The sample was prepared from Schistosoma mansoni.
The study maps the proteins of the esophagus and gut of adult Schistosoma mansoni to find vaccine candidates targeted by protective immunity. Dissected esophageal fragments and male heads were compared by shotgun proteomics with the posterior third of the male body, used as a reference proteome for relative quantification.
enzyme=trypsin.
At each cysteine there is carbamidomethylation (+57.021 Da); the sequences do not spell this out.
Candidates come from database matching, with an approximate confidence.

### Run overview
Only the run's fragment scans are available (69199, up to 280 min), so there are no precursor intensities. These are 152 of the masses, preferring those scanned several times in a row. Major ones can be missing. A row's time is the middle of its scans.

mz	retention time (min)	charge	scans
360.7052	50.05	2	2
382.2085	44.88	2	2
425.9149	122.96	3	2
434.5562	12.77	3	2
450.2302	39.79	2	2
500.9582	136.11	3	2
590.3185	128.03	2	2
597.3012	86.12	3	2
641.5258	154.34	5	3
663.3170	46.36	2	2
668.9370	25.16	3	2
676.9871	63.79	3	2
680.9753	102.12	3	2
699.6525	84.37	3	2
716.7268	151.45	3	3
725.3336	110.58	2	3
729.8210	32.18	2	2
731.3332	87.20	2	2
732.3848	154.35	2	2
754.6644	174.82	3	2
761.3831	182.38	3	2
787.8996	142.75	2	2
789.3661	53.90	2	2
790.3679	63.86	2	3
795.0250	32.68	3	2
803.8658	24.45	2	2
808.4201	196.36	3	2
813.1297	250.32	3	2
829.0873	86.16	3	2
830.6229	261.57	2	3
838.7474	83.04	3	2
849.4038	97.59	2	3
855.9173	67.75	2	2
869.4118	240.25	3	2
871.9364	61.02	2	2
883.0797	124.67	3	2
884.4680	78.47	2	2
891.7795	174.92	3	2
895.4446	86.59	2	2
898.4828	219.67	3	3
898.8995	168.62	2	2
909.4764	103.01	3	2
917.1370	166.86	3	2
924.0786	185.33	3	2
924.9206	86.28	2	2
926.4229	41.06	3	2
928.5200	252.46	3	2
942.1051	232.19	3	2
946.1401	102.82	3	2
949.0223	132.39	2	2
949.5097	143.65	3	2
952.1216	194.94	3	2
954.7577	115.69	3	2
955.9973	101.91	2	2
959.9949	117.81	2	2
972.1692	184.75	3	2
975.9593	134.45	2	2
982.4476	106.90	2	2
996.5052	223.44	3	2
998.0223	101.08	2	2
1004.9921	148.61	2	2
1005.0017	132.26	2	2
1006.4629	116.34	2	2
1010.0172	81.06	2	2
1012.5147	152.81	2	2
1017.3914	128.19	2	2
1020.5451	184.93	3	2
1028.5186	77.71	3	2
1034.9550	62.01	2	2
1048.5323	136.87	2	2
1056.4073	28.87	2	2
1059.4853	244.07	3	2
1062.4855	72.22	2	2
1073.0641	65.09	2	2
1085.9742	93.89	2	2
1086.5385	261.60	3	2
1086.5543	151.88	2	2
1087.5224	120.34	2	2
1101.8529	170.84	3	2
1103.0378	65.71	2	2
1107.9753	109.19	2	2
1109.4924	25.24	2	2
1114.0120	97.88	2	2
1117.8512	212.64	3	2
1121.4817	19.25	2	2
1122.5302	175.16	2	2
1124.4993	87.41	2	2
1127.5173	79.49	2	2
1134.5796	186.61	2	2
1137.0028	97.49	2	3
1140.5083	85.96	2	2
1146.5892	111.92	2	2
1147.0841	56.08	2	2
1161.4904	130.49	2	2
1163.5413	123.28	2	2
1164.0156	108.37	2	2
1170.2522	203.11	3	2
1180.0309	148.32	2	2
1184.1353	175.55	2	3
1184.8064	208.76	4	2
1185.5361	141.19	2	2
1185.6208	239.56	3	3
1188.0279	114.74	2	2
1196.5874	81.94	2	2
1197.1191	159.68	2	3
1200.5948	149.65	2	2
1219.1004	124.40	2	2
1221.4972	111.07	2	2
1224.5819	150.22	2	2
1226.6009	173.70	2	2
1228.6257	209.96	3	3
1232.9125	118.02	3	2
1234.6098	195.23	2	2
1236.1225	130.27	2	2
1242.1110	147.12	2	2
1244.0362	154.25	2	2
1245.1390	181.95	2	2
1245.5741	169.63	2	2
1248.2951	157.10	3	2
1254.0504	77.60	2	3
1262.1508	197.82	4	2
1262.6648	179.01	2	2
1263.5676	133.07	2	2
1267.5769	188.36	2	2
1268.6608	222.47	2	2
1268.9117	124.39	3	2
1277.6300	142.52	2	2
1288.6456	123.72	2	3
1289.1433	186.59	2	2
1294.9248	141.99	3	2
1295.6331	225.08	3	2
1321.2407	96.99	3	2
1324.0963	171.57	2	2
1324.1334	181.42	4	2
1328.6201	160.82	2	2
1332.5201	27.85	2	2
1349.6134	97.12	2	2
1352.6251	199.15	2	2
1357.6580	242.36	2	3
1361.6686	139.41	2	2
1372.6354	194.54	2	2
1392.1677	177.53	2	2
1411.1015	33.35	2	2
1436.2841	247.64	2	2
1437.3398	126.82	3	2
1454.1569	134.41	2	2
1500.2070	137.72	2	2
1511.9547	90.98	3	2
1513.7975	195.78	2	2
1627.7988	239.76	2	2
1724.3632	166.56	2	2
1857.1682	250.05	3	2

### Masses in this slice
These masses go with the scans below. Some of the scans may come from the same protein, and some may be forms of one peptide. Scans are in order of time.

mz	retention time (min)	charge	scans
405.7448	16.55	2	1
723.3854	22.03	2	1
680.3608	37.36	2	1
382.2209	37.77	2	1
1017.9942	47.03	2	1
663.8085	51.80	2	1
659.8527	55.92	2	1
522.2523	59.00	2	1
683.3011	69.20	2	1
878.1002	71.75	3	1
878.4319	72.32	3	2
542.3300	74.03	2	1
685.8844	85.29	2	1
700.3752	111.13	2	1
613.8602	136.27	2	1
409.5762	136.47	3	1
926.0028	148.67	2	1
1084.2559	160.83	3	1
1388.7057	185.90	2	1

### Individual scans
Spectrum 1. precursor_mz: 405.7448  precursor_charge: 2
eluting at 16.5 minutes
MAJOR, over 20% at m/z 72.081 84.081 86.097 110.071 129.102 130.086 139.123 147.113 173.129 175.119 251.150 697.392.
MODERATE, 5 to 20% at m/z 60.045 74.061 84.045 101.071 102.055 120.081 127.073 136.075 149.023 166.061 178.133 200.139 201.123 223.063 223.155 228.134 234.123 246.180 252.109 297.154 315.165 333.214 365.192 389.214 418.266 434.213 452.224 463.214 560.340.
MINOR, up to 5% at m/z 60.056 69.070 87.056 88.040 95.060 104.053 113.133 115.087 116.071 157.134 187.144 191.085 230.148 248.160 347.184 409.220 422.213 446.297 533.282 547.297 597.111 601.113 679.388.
Best hit: LHNLSVK (prob. 0.99)
Fragment ions: 60.045 [S immonium] | 72.081 [V immonium] | 84.081 [K-NH3 immonium] | 86.097 [L/I immonium] | 87.056 [N immonium] | 110.071 [H immonium] | 129.102 [y(1)-H2O] | 130.086 [y(1)-NH3] | 147.113 [y(1)] | 173.129 [internal LS-CO] | 200.139 [internal NL-CO] | 201.123 [internal LS] | 223.155 [a(2)] | 228.134 [internal NL] | 246.180 [y(2)] | 251.150 [b(2)] | 252.109 [internal HN] | 297.154 [internal NLS-H2O] | 315.165 [internal NLS] | 333.214 [y(3)] | 347.184 [b(3)-H2O] | 365.192 [b(3)] | 446.297 [y(4)] | 452.224 [internal HNLS] | 547.297 [b(5)-H2O] | 560.340 [y(5)] | 679.388 [y(6)-H2O] | 697.392 [y(6)]

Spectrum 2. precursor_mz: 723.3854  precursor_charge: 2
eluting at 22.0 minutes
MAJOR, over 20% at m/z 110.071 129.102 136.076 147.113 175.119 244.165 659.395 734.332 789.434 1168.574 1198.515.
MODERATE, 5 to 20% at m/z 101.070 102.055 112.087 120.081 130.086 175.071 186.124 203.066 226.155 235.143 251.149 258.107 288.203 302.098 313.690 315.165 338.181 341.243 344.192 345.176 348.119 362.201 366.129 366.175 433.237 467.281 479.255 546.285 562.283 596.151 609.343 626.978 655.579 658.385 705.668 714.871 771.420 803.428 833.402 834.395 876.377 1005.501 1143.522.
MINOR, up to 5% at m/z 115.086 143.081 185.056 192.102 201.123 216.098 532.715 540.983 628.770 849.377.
Best hit: KGENTLGTVSNTPK (prob. 0.90)
Fragment ions: 102.055 [E immonium] | 129.102 [y(1)-H2O] | 130.086 [y(1)-NH3] | 147.113 [y(1)] | 186.124 [b(2)] | 226.155 [y(2)-H2O] | 244.165 [y(2)] | 315.165 [b(3)] | 546.285 [y(5)] | 714.871 [precursor-NH3++] | 803.428 [y(8)]

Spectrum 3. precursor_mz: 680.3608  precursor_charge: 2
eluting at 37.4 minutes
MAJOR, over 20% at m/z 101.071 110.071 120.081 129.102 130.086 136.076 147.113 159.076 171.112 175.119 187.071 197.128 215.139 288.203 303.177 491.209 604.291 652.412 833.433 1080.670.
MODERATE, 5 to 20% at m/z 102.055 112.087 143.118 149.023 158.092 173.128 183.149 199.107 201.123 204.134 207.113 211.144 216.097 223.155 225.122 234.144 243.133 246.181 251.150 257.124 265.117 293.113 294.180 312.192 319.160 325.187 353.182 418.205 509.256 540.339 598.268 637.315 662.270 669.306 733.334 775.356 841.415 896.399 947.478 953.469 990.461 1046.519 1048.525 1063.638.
Best hit: TPLTNPVQSSTSK (prob. 0.99)
Fragment ions: 101.071 [Q immonium] | 129.102 [y(1)-H2O] | 130.086 [y(1)-NH3] | 147.113 [y(1)] | 171.112 [a(2)] | 199.107 [b(2)] | 234.144 [y(2)] | 294.180 [b(3)-H2O] | 312.192 [b(3)] | 319.160 [y(6)++] | 509.256 [y(5)] | 637.315 [y(6)] | 833.433 [y(8)] | 947.478 [y(9)] | 1048.525 [y(10)]

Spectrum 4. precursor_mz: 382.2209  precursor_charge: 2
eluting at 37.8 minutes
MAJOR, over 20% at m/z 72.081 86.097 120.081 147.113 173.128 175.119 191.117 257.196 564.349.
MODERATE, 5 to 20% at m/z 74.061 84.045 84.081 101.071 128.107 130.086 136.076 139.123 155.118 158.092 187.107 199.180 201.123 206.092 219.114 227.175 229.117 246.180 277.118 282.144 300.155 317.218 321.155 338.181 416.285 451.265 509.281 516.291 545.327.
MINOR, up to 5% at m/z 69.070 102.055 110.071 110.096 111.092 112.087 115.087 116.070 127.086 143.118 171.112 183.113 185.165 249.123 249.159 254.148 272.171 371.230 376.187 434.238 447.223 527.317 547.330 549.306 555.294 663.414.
Best hit: AFEVAVK (prob. 0.99)
Fragment ions: 72.081 [V immonium] | 84.045 [E-H2O immonium] | 84.081 [K-NH3 immonium] | 102.055 [E immonium] | 120.081 [F immonium] | 130.086 [y(1)-NH3] | 147.113 [y(1)] | 191.117 [a(2)] | 219.114 [b(2)] | 246.180 [y(2)] | 282.144 [internal EVA-H2O] | 300.155 [internal EVA] | 317.218 [y(3)] | 376.187 [internal FEV] | 416.285 [y(4)] | 447.223 [b(4)] | 527.317 [y(5)-H2O] | 545.327 [y(5)]

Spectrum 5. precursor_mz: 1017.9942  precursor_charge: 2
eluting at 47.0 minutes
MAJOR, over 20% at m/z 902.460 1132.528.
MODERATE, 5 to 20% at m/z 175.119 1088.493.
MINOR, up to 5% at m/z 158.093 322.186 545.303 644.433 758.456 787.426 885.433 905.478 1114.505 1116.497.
Best hit: unknown

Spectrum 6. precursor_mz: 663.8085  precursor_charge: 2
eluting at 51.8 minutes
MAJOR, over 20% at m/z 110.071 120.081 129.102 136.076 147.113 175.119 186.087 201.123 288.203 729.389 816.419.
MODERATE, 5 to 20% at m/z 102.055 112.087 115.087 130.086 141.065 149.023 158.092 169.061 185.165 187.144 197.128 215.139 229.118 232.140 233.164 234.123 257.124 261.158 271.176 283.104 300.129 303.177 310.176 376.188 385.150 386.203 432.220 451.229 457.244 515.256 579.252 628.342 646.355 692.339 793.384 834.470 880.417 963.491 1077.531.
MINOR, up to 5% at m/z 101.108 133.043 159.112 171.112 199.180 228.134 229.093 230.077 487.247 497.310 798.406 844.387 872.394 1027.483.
Best hit: ANNFSTLM(+15.99)EAGR (prob. 0.99)
Fragment ions: 102.055 [E immonium] | 112.087 [R-NH3 immonium] | 120.081 [F immonium] | 158.092 [a(2)] | 169.061 [b(2)-NH3] | 175.119 [y(1)] | 186.087 [b(2)] | 232.140 [y(2)] | 283.104 [b(3)-NH3] | 300.129 [b(3)] | 303.177 [y(3)] | 432.220 [y(4)] | 515.256 [y(5)-CH4SO] | 579.252 [y(5)] | 628.342 [y(6)-CH4SO] | 692.339 [y(6)] | 729.389 [y(7)-CH4SO] | 793.384 [y(7)] | 816.419 [y(8)-CH4SO] | 880.417 [y(8)] | 963.491 [y(9)-CH4SO] | 1027.483 [y(9)] | 1077.531 [y(10)-CH4SO]

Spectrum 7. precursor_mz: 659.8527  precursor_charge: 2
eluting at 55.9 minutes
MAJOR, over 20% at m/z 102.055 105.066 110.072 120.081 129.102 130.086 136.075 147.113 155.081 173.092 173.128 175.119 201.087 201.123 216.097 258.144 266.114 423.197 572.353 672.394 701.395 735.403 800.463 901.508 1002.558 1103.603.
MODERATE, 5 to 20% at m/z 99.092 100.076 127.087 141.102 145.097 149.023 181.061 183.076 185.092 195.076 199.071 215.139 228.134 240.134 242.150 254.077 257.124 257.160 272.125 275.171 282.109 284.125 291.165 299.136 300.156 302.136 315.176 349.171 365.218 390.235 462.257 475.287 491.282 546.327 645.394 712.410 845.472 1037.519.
Best hit: SQTTTVEVNLAR (prob. 0.99)
Fragment ions: 102.055 [E immonium] | 175.119 [y(1)] | 199.071 [b(2)-NH3] | 216.097 [b(2)] | 299.136 [b(3)-H2O] | 572.353 [y(5)] | 701.395 [y(6)] | 800.463 [y(7)] | 901.508 [y(8)] | 1002.558 [y(9)] | 1103.603 [y(10)]
Apparently also in the isolation window: NPASTNPFTVGSK (2+, m/z 660.33): 147.113 [y(1)] | 291.165 [y(3)] | 390.235 [y(4)] | 491.282 [y(5)] | 735.403 [y(7)]

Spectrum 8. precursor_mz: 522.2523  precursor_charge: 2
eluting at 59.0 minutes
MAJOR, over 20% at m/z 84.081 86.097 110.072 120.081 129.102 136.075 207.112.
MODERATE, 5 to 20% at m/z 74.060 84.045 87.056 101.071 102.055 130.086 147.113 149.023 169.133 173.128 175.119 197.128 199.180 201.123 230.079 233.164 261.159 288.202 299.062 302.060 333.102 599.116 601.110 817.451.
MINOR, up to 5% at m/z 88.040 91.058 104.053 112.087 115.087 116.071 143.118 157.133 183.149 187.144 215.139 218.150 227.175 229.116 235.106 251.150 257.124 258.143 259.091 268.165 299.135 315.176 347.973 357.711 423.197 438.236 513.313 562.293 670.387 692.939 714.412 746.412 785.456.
Best hit: SFEELYQK (prob. 0.85)
Fragment ions: 84.045 [E-H2O immonium] | 84.081 [K-NH3 immonium] | 86.097 [L/I immonium] | 101.071 [Q immonium] | 102.055 [E immonium] | 120.081 [F immonium] | 129.102 [y(1)-H2O] | 130.086 [y(1)-NH3] | 136.075 [Y immonium] | 147.113 [y(1)] | 207.112 [a(2)] | 235.106 [b(2)] | 258.143 [y(2)-NH3] | 438.236 [y(3)]

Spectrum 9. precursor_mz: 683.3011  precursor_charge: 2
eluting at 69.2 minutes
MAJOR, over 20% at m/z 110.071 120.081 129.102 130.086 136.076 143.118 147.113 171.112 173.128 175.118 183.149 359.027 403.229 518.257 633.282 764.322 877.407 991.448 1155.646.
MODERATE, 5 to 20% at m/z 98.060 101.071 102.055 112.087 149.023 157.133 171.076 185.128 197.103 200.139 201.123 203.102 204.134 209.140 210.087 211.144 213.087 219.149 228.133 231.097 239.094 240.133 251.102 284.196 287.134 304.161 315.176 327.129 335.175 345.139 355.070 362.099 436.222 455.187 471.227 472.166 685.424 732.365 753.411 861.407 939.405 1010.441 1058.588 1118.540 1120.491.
Best hit: GSTENIMDDVER (prob. 0.99)
Fragment ions: 102.055 [E immonium] | 112.087 [R-NH3 immonium] | 175.118 [y(1)] | 287.134 [y(2)-NH3] | 304.161 [y(2)] | 327.129 [internal TEN-H2O] | 345.139 [internal TEN] | 362.099 [internal MDD] | 403.229 [y(3)] | 472.166 [b(5)-NH3] | 518.257 [y(4)] | 633.282 [y(5)] | 764.322 [y(6)] | 877.407 [y(7)] | 991.448 [y(8)] | 1120.491 [y(9)]
Apparently also in the isolation window: GILAADESTATMGK (2+, m/z 682.84): 147.113 [y(1)] | 171.112 [b(2)] | 204.134 [y(2)] | 284.196 [b(3)] | 335.175 [y(3)] | 436.222 [y(4)] | 939.405 [y(9)] | 1010.441 [y(10)]

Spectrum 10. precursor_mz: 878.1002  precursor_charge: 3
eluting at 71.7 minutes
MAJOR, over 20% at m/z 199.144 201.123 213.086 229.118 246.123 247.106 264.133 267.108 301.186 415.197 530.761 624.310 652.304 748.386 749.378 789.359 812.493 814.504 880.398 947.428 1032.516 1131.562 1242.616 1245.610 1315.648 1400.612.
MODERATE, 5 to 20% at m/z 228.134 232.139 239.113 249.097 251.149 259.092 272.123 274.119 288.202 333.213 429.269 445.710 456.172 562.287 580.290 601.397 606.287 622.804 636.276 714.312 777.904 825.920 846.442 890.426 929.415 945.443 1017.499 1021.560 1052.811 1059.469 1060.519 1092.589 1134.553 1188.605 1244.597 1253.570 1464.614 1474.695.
Best hit: HESGQIHTGLVTQPNGEVSVNDSVK (prob. 0.90)
Fragment ions: 239.113 [a(2)] | 249.097 [b(2)-H2O] | 267.108 [b(2)] | 333.213 [y(3)] | 445.710 [b(8)++] | 530.761 [b(10)++] | 562.287 [y(5)] | 580.290 [b(11)++] | 622.804 [y(12)++] | 624.310 [a(6)] | 652.304 [b(6)] | 748.386 [y(7)] | 777.904 [y(15)-H2O++] | 789.359 [b(7)] | 890.426 [b(8)] | 929.415 [b(9)-H2O] | 947.428 [b(9)] | 1032.516 [a(10)] | 1060.519 [b(10)] | 1131.562 [y(22)-NH3++] | 1242.616 [b(12)-H2O] | 1244.597 [y(12)]

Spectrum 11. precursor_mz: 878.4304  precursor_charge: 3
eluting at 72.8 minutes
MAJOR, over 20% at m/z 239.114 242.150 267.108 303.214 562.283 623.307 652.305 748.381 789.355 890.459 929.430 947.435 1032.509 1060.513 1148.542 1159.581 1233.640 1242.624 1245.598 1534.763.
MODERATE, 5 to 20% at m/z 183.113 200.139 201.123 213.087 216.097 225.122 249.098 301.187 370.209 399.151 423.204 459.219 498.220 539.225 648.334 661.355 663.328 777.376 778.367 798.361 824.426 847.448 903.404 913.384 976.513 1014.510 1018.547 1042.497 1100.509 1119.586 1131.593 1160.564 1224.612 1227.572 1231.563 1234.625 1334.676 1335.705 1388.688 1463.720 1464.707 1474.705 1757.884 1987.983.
Against scan 10, the neutral mass is about 0.99 Da heavier. The peaks in common include scan 10's b(2), b(6), b(7), b(9), b(10), y(5) and y(7). Moved by the same mass, divided by the ion's charge: that scan's y(12) to 1245.598, y(12)++ to 623.307.
Best hit: HESGQIHTGLVTQPN(+0.98)GEVSVNDSVK (prob. 0.95)
Fragment ions: 183.113 [internal VT-H2O] | 201.123 [internal VT] | 213.087 [internal PN(+0.98)] | 239.114 [a(2)] | 242.150 [internal QI] | 249.098 [b(2)-H2O] | 267.108 [b(2)] | 399.151 [internal PN(+0.98)GE] | 498.220 [internal PN(+0.98)GEV] | 539.225 [b(5)] | 562.283 [y(5)] | 623.307 [y(12)++] | 652.305 [b(6)] | 661.355 [y(6)] | 748.381 [y(7)] | 789.355 [b(7)] | 847.448 [y(8)] | 929.430 [b(9)-H2O] | 947.435 [b(9)] | 976.513 [y(9)] | 1042.497 [b(10)-H2O] | 1060.513 [b(10)] | 1131.593 [y(22)-H2O++] | 1148.542 [y(11)] | 1159.581 [b(11)] | 1227.572 [y(12)-H2O] | 1242.624 [b(12)-H2O] | 1245.598 [y(12)] | 1388.688 [b(13)] | 1474.705 [y(14)]

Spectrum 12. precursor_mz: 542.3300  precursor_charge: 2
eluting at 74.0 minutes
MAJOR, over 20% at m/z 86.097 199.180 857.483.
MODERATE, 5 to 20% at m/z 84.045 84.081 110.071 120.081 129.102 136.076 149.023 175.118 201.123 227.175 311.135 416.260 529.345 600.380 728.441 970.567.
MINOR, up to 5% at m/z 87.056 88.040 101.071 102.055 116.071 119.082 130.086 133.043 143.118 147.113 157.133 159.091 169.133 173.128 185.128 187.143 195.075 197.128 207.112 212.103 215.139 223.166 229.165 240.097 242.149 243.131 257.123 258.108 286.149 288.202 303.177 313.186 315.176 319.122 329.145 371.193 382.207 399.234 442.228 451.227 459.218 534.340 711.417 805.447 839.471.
Best hit: IIEQALLQR (prob. 0.99)
Fragment ions: 84.045 [E-H2O immonium] | 86.097 [L/I immonium] | 101.071 [Q immonium] | 102.055 [E immonium] | 157.133 [internal AL-CO] | 175.118 [y(1)] | 185.128 [internal AL] | 199.180 [a(2)] | 215.139 [internal IE-CO] | 227.175 [b(2)] | 240.097 [internal EQ-H2O] | 242.149 [internal LQ] | 243.131 [internal IE] | 258.108 [internal EQ] | 286.149 [y(2)-NH3] | 303.177 [y(2)] | 311.135 [internal EQA-H2O] | 313.186 [internal QAL] | 329.145 [internal EQA] | 371.193 [internal IEQ] | 399.234 [y(3)-NH3] | 416.260 [y(3)] | 442.228 [internal IEQA] | 529.345 [y(4)] | 600.380 [y(5)] | 711.417 [y(6)-NH3] | 728.441 [y(6)] | 839.471 [y(7)-H2O] | 857.483 [y(7)] | 970.567 [y(8)]

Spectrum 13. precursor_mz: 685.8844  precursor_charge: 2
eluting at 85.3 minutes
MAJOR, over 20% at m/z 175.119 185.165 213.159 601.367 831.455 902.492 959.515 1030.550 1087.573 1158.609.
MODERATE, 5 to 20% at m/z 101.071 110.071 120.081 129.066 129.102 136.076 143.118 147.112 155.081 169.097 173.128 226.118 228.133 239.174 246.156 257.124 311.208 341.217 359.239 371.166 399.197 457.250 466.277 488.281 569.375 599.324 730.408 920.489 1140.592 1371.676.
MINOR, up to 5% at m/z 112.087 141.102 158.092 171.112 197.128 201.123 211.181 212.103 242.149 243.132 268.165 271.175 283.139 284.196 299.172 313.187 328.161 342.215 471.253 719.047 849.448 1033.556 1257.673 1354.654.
Best hit: LVAGAGATEIELAR (prob. 0.99)
Fragment ions: 101.071 [internal AG-CO] | 112.087 [R-NH3 immonium] | 129.066 [internal AG] | 143.118 [internal VA-CO] | 158.092 [y(1)-NH3] | 171.112 [internal VA] | 175.119 [y(1)] | 185.165 [a(2)] | 213.159 [b(2)] | 228.133 [internal VAG] | 243.132 [internal EI] | 246.156 [y(2)] | 257.124 [internal AGAG] | 284.196 [b(3)] | 299.172 [internal VAGA] | 341.217 [b(4)] | 342.215 [y(3)-NH3] | 359.239 [y(3)] | 471.253 [y(4)-NH3] | 488.281 [y(4)] | 601.367 [y(5)] | 730.408 [y(6)] | 831.455 [y(7)] | 902.492 [y(8)] | 959.515 [y(9)] | 1030.550 [y(10)] | 1087.573 [y(11)] | 1140.592 [y(12)-H2O] | 1158.609 [y(12)] | 1257.673 [y(13)]

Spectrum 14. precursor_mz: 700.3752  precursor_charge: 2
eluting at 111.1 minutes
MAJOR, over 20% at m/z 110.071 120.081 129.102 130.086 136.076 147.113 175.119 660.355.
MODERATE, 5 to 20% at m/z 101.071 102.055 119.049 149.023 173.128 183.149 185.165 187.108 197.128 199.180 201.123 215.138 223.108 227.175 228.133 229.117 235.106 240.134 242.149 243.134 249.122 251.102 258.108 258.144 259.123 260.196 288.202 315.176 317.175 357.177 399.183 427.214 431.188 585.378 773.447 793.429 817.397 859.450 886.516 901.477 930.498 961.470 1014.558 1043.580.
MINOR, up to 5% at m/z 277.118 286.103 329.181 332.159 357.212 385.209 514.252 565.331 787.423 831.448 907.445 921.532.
Best hit: YSVEKDIASFIK (prob. 0.85)
Fragment ions: 102.055 [E immonium] | 120.081 [F immonium] | 129.102 [y(1)-H2O] | 130.086 [y(1)-NH3] | 136.076 [Y immonium] | 147.113 [y(1)] | 223.108 [a(2)] | 251.102 [b(2)] | 260.196 [y(2)] | 332.159 [b(3)-H2O] | 357.212 [internal VEK] | 565.331 [y(5)] | 817.397 [b(7)-H2O] | 921.532 [y(8)]

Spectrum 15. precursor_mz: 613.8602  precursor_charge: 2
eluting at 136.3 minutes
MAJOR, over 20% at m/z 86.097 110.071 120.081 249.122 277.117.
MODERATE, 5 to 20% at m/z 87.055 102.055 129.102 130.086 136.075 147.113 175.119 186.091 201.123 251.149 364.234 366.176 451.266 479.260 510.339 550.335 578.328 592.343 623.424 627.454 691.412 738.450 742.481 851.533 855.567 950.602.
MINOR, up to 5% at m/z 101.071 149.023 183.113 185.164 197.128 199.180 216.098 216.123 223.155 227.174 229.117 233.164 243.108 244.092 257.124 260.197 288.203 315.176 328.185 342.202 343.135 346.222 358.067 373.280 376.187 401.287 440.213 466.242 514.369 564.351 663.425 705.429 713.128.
Best hit: FEVLDLHLLK (prob. 0.99)
Fragment ions: 86.097 [L/I immonium] | 102.055 [E immonium] | 110.071 [H immonium] | 120.081 [F immonium] | 129.102 [y(1)-H2O] | 130.086 [y(1)-NH3] | 147.113 [y(1)] | 199.180 [internal LL-CO] | 201.123 [internal EV-CO] | 223.155 [internal LH-CO] | 227.174 [internal LL] | 229.117 [internal EV] | 249.122 [a(2)] | 251.149 [internal LH] | 260.197 [y(2)] | 277.117 [b(2)] | 328.185 [internal VLD] | 342.202 [internal EVL] | 364.234 [internal LHL] | 366.176 [internal DLH] | 373.280 [y(3)] | 376.187 [b(3)] | 479.260 [internal LDLH] | 510.339 [y(4)] | 623.424 [y(5)] | 738.450 [y(6)] | 851.533 [y(7)] | 950.602 [y(8)]

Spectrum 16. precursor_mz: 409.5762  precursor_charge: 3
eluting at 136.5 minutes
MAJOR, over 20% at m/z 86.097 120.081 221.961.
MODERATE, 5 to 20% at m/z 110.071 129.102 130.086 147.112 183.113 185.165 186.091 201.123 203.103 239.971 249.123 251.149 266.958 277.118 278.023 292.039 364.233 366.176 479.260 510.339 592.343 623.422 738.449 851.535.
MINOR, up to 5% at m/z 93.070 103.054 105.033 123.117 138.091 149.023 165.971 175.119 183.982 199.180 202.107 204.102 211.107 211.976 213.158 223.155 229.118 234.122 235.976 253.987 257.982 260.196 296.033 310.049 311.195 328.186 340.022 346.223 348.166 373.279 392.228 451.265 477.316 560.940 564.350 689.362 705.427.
The same neutral mass as scan 15, in a different charge state and at about the same time. Recurring here: that scan's b(2), y(1), y(2), y(3), y(4), y(5), y(6) and y(7).
Best hit: FEVLDLHLLK (prob. 0.99)
Fragment ions: 86.097 [L/I immonium] | 110.071 [H immonium] | 120.081 [F immonium] | 129.102 [y(1)-H2O] | 130.086 [y(1)-NH3] | 147.112 [y(1)] | 185.165 [internal VL-CO] | 201.123 [internal EV-CO] | 211.107 [internal EV-H2O] | 213.158 [internal VL] | 223.155 [internal LH-CO] | 229.118 [internal EV] | 249.123 [a(2)] | 251.149 [internal LH] | 260.196 [y(2)] | 277.118 [b(2)] | 328.186 [internal VLD] | 364.233 [internal LHL] | 366.176 [internal DLH] | 373.279 [y(3)] | 477.316 [internal LHLL] | 479.260 [internal LDLH] | 510.339 [y(4)] | 623.422 [y(5)] | 738.449 [y(6)] | 851.535 [y(7)]

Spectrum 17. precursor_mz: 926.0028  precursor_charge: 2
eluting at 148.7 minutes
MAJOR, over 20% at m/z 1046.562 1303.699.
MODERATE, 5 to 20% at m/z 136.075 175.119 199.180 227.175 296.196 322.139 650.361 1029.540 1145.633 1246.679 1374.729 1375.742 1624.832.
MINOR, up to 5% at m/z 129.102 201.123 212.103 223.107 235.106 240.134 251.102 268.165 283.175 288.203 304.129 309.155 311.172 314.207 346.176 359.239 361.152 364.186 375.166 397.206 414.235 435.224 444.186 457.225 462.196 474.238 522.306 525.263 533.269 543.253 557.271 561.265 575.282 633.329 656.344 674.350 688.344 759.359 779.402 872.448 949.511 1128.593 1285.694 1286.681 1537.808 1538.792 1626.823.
Best hit: LLSYAGTVPGLEQYAIR (prob. 0.99)
Fragment ions: 136.075 [Y immonium] | 175.119 [y(1)] | 199.180 [a(2)] | 201.123 [internal LS] | 223.107 [internal SY-CO] | 227.175 [b(2)] | 235.106 [internal YA] | 251.102 [internal SY] | 268.165 [internal PGL] | 288.203 [y(2)] | 296.196 [b(3)-H2O] | 304.129 [internal SYA-H2O] | 314.207 [b(3)] | 322.139 [internal SYA] | 346.176 [internal LSY-H2O] | 359.239 [y(3)] | 364.186 [internal LSY] | 397.206 [internal PGLE] | 435.224 [internal LSYA] | 522.306 [y(4)] | 525.263 [internal PGLEQ] | 633.329 [y(5)-NH3] | 650.361 [y(5)] | 779.402 [y(6)] | 949.511 [y(8)] | 1029.540 [y(9)-NH3] | 1046.562 [y(9)] | 1145.633 [y(10)] | 1246.679 [y(11)] | 1285.694 [y(12)-H2O] | 1286.681 [y(12)-NH3] | 1303.699 [y(12)] | 1374.729 [y(13)] | 1375.742 [y(13) M+1] | 1537.808 [y(14)] | 1624.832 [y(15)]

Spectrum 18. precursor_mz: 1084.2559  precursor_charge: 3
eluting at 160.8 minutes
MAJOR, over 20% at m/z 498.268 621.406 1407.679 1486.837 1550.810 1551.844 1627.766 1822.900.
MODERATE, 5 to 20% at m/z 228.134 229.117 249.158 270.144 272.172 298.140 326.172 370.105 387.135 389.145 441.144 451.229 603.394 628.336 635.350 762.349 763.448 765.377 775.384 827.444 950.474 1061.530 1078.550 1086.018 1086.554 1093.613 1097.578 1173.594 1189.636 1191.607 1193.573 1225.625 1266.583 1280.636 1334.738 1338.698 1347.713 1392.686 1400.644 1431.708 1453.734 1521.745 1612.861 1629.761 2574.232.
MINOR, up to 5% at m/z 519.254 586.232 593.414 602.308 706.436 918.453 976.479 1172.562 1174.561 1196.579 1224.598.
Best hit: unassigned

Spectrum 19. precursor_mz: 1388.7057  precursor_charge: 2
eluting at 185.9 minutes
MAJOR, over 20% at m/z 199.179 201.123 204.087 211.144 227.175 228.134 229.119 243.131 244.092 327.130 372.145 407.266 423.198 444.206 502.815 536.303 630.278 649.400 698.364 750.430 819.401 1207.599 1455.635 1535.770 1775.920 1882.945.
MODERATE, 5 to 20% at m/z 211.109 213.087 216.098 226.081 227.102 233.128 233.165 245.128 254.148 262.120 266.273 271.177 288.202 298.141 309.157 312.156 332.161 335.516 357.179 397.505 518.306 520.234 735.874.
Best hit: ILVENEQSAQQSLQDVDQTLEFLK as its M+1 isotope (prob. 0.85)
Fragment ions: 199.179 [a(2)] | 227.175 [b(2)] | 372.145 [internal NEQ] | 407.266 [y(3)] | 444.206 [internal SLQD] | 518.306 [y(4)-H2O] | 536.303 [y(4)] | 649.400 [y(5)] | 698.364 [b(6)] | 750.430 [y(6)] | 1207.599 [y(10)] | 1535.770 [y(13)]

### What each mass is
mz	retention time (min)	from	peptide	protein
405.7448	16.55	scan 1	LHNLSVK	Prefoldin subunit 3 (G4VDV2)
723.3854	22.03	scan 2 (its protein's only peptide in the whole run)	KGENTLGTVSNTPK	Islet cell autoantigen, putative (A0A3Q0KL51) (rests on one peptide)
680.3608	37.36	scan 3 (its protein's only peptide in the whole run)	TPLTNPVQSSTSK	Alpha-1,3-mannosyl-glycoprotein 2-beta-N-acetylglucosaminyltransferase (A0A3Q0KDL6) (rests on one peptide)
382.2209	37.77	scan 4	AFEVAVK	T-complex protein 1 subunit theta (G4VPS5)
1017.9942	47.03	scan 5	unknown	-
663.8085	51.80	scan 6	ANNFSTLM(+15.99)EAGR	Prefoldin subunit 3 (G4VDV2)
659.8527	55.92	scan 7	SQTTTVEVNLAR	Prefoldin subunit 3 (G4VDV2)
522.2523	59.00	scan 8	SFEELYQK	Prefoldin subunit 3 (G4VDV2)
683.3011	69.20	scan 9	GSTENIMDDVER	T-complex protein 1 subunit theta (G4VPS5)
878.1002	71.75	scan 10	HESGQIHTGLVTQPNGEVSVNDSVK	T-complex protein 1 subunit theta (G4VPS5)
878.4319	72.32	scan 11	HESGQIHTGLVTQPN(+0.98)GEVSVNDSVK	T-complex protein 1 subunit theta (G4VPS5)
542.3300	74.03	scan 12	IIEQALLQR	Prefoldin subunit 3 (G4VDV2)
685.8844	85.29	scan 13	LVAGAGATEIELAR	T-complex protein 1 subunit theta (G4VPS5)
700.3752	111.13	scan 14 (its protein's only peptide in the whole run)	YSVEKDIASFIK	Dynein light chain (A0A146MG81) (rests on one peptide)
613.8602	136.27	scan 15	FEVLDLHLLK	T-complex protein 1 subunit theta (G4VPS5)
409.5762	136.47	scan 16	FEVLDLHLLK	T-complex protein 1 subunit theta (G4VPS5)
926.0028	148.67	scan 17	LLSYAGTVPGLEQYAIR	T-complex protein 1 subunit theta (G4VPS5)
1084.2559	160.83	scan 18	unknown	-
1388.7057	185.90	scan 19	ILVENEQSAQQSLQDVDQTLEFLK as its M+1 isotope	Prefoldin subunit 3 (G4VDV2)

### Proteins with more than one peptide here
- Scans 1, 6, 7, 8, 12 and 19: 6 peptides of Prefoldin subunit 3 (G4VDV2). These scans cover residues 33-52, 55-63 and 133-175 of its 187 residues.
- Scans 4, 9, 10, 11, 13, 15, 16 and 17: 6 peptides of T-complex protein 1 subunit theta (G4VPS5). These scans cover residues 379-390, 408-421, 423-439, 444-450 and 471-505 of its 545 residues.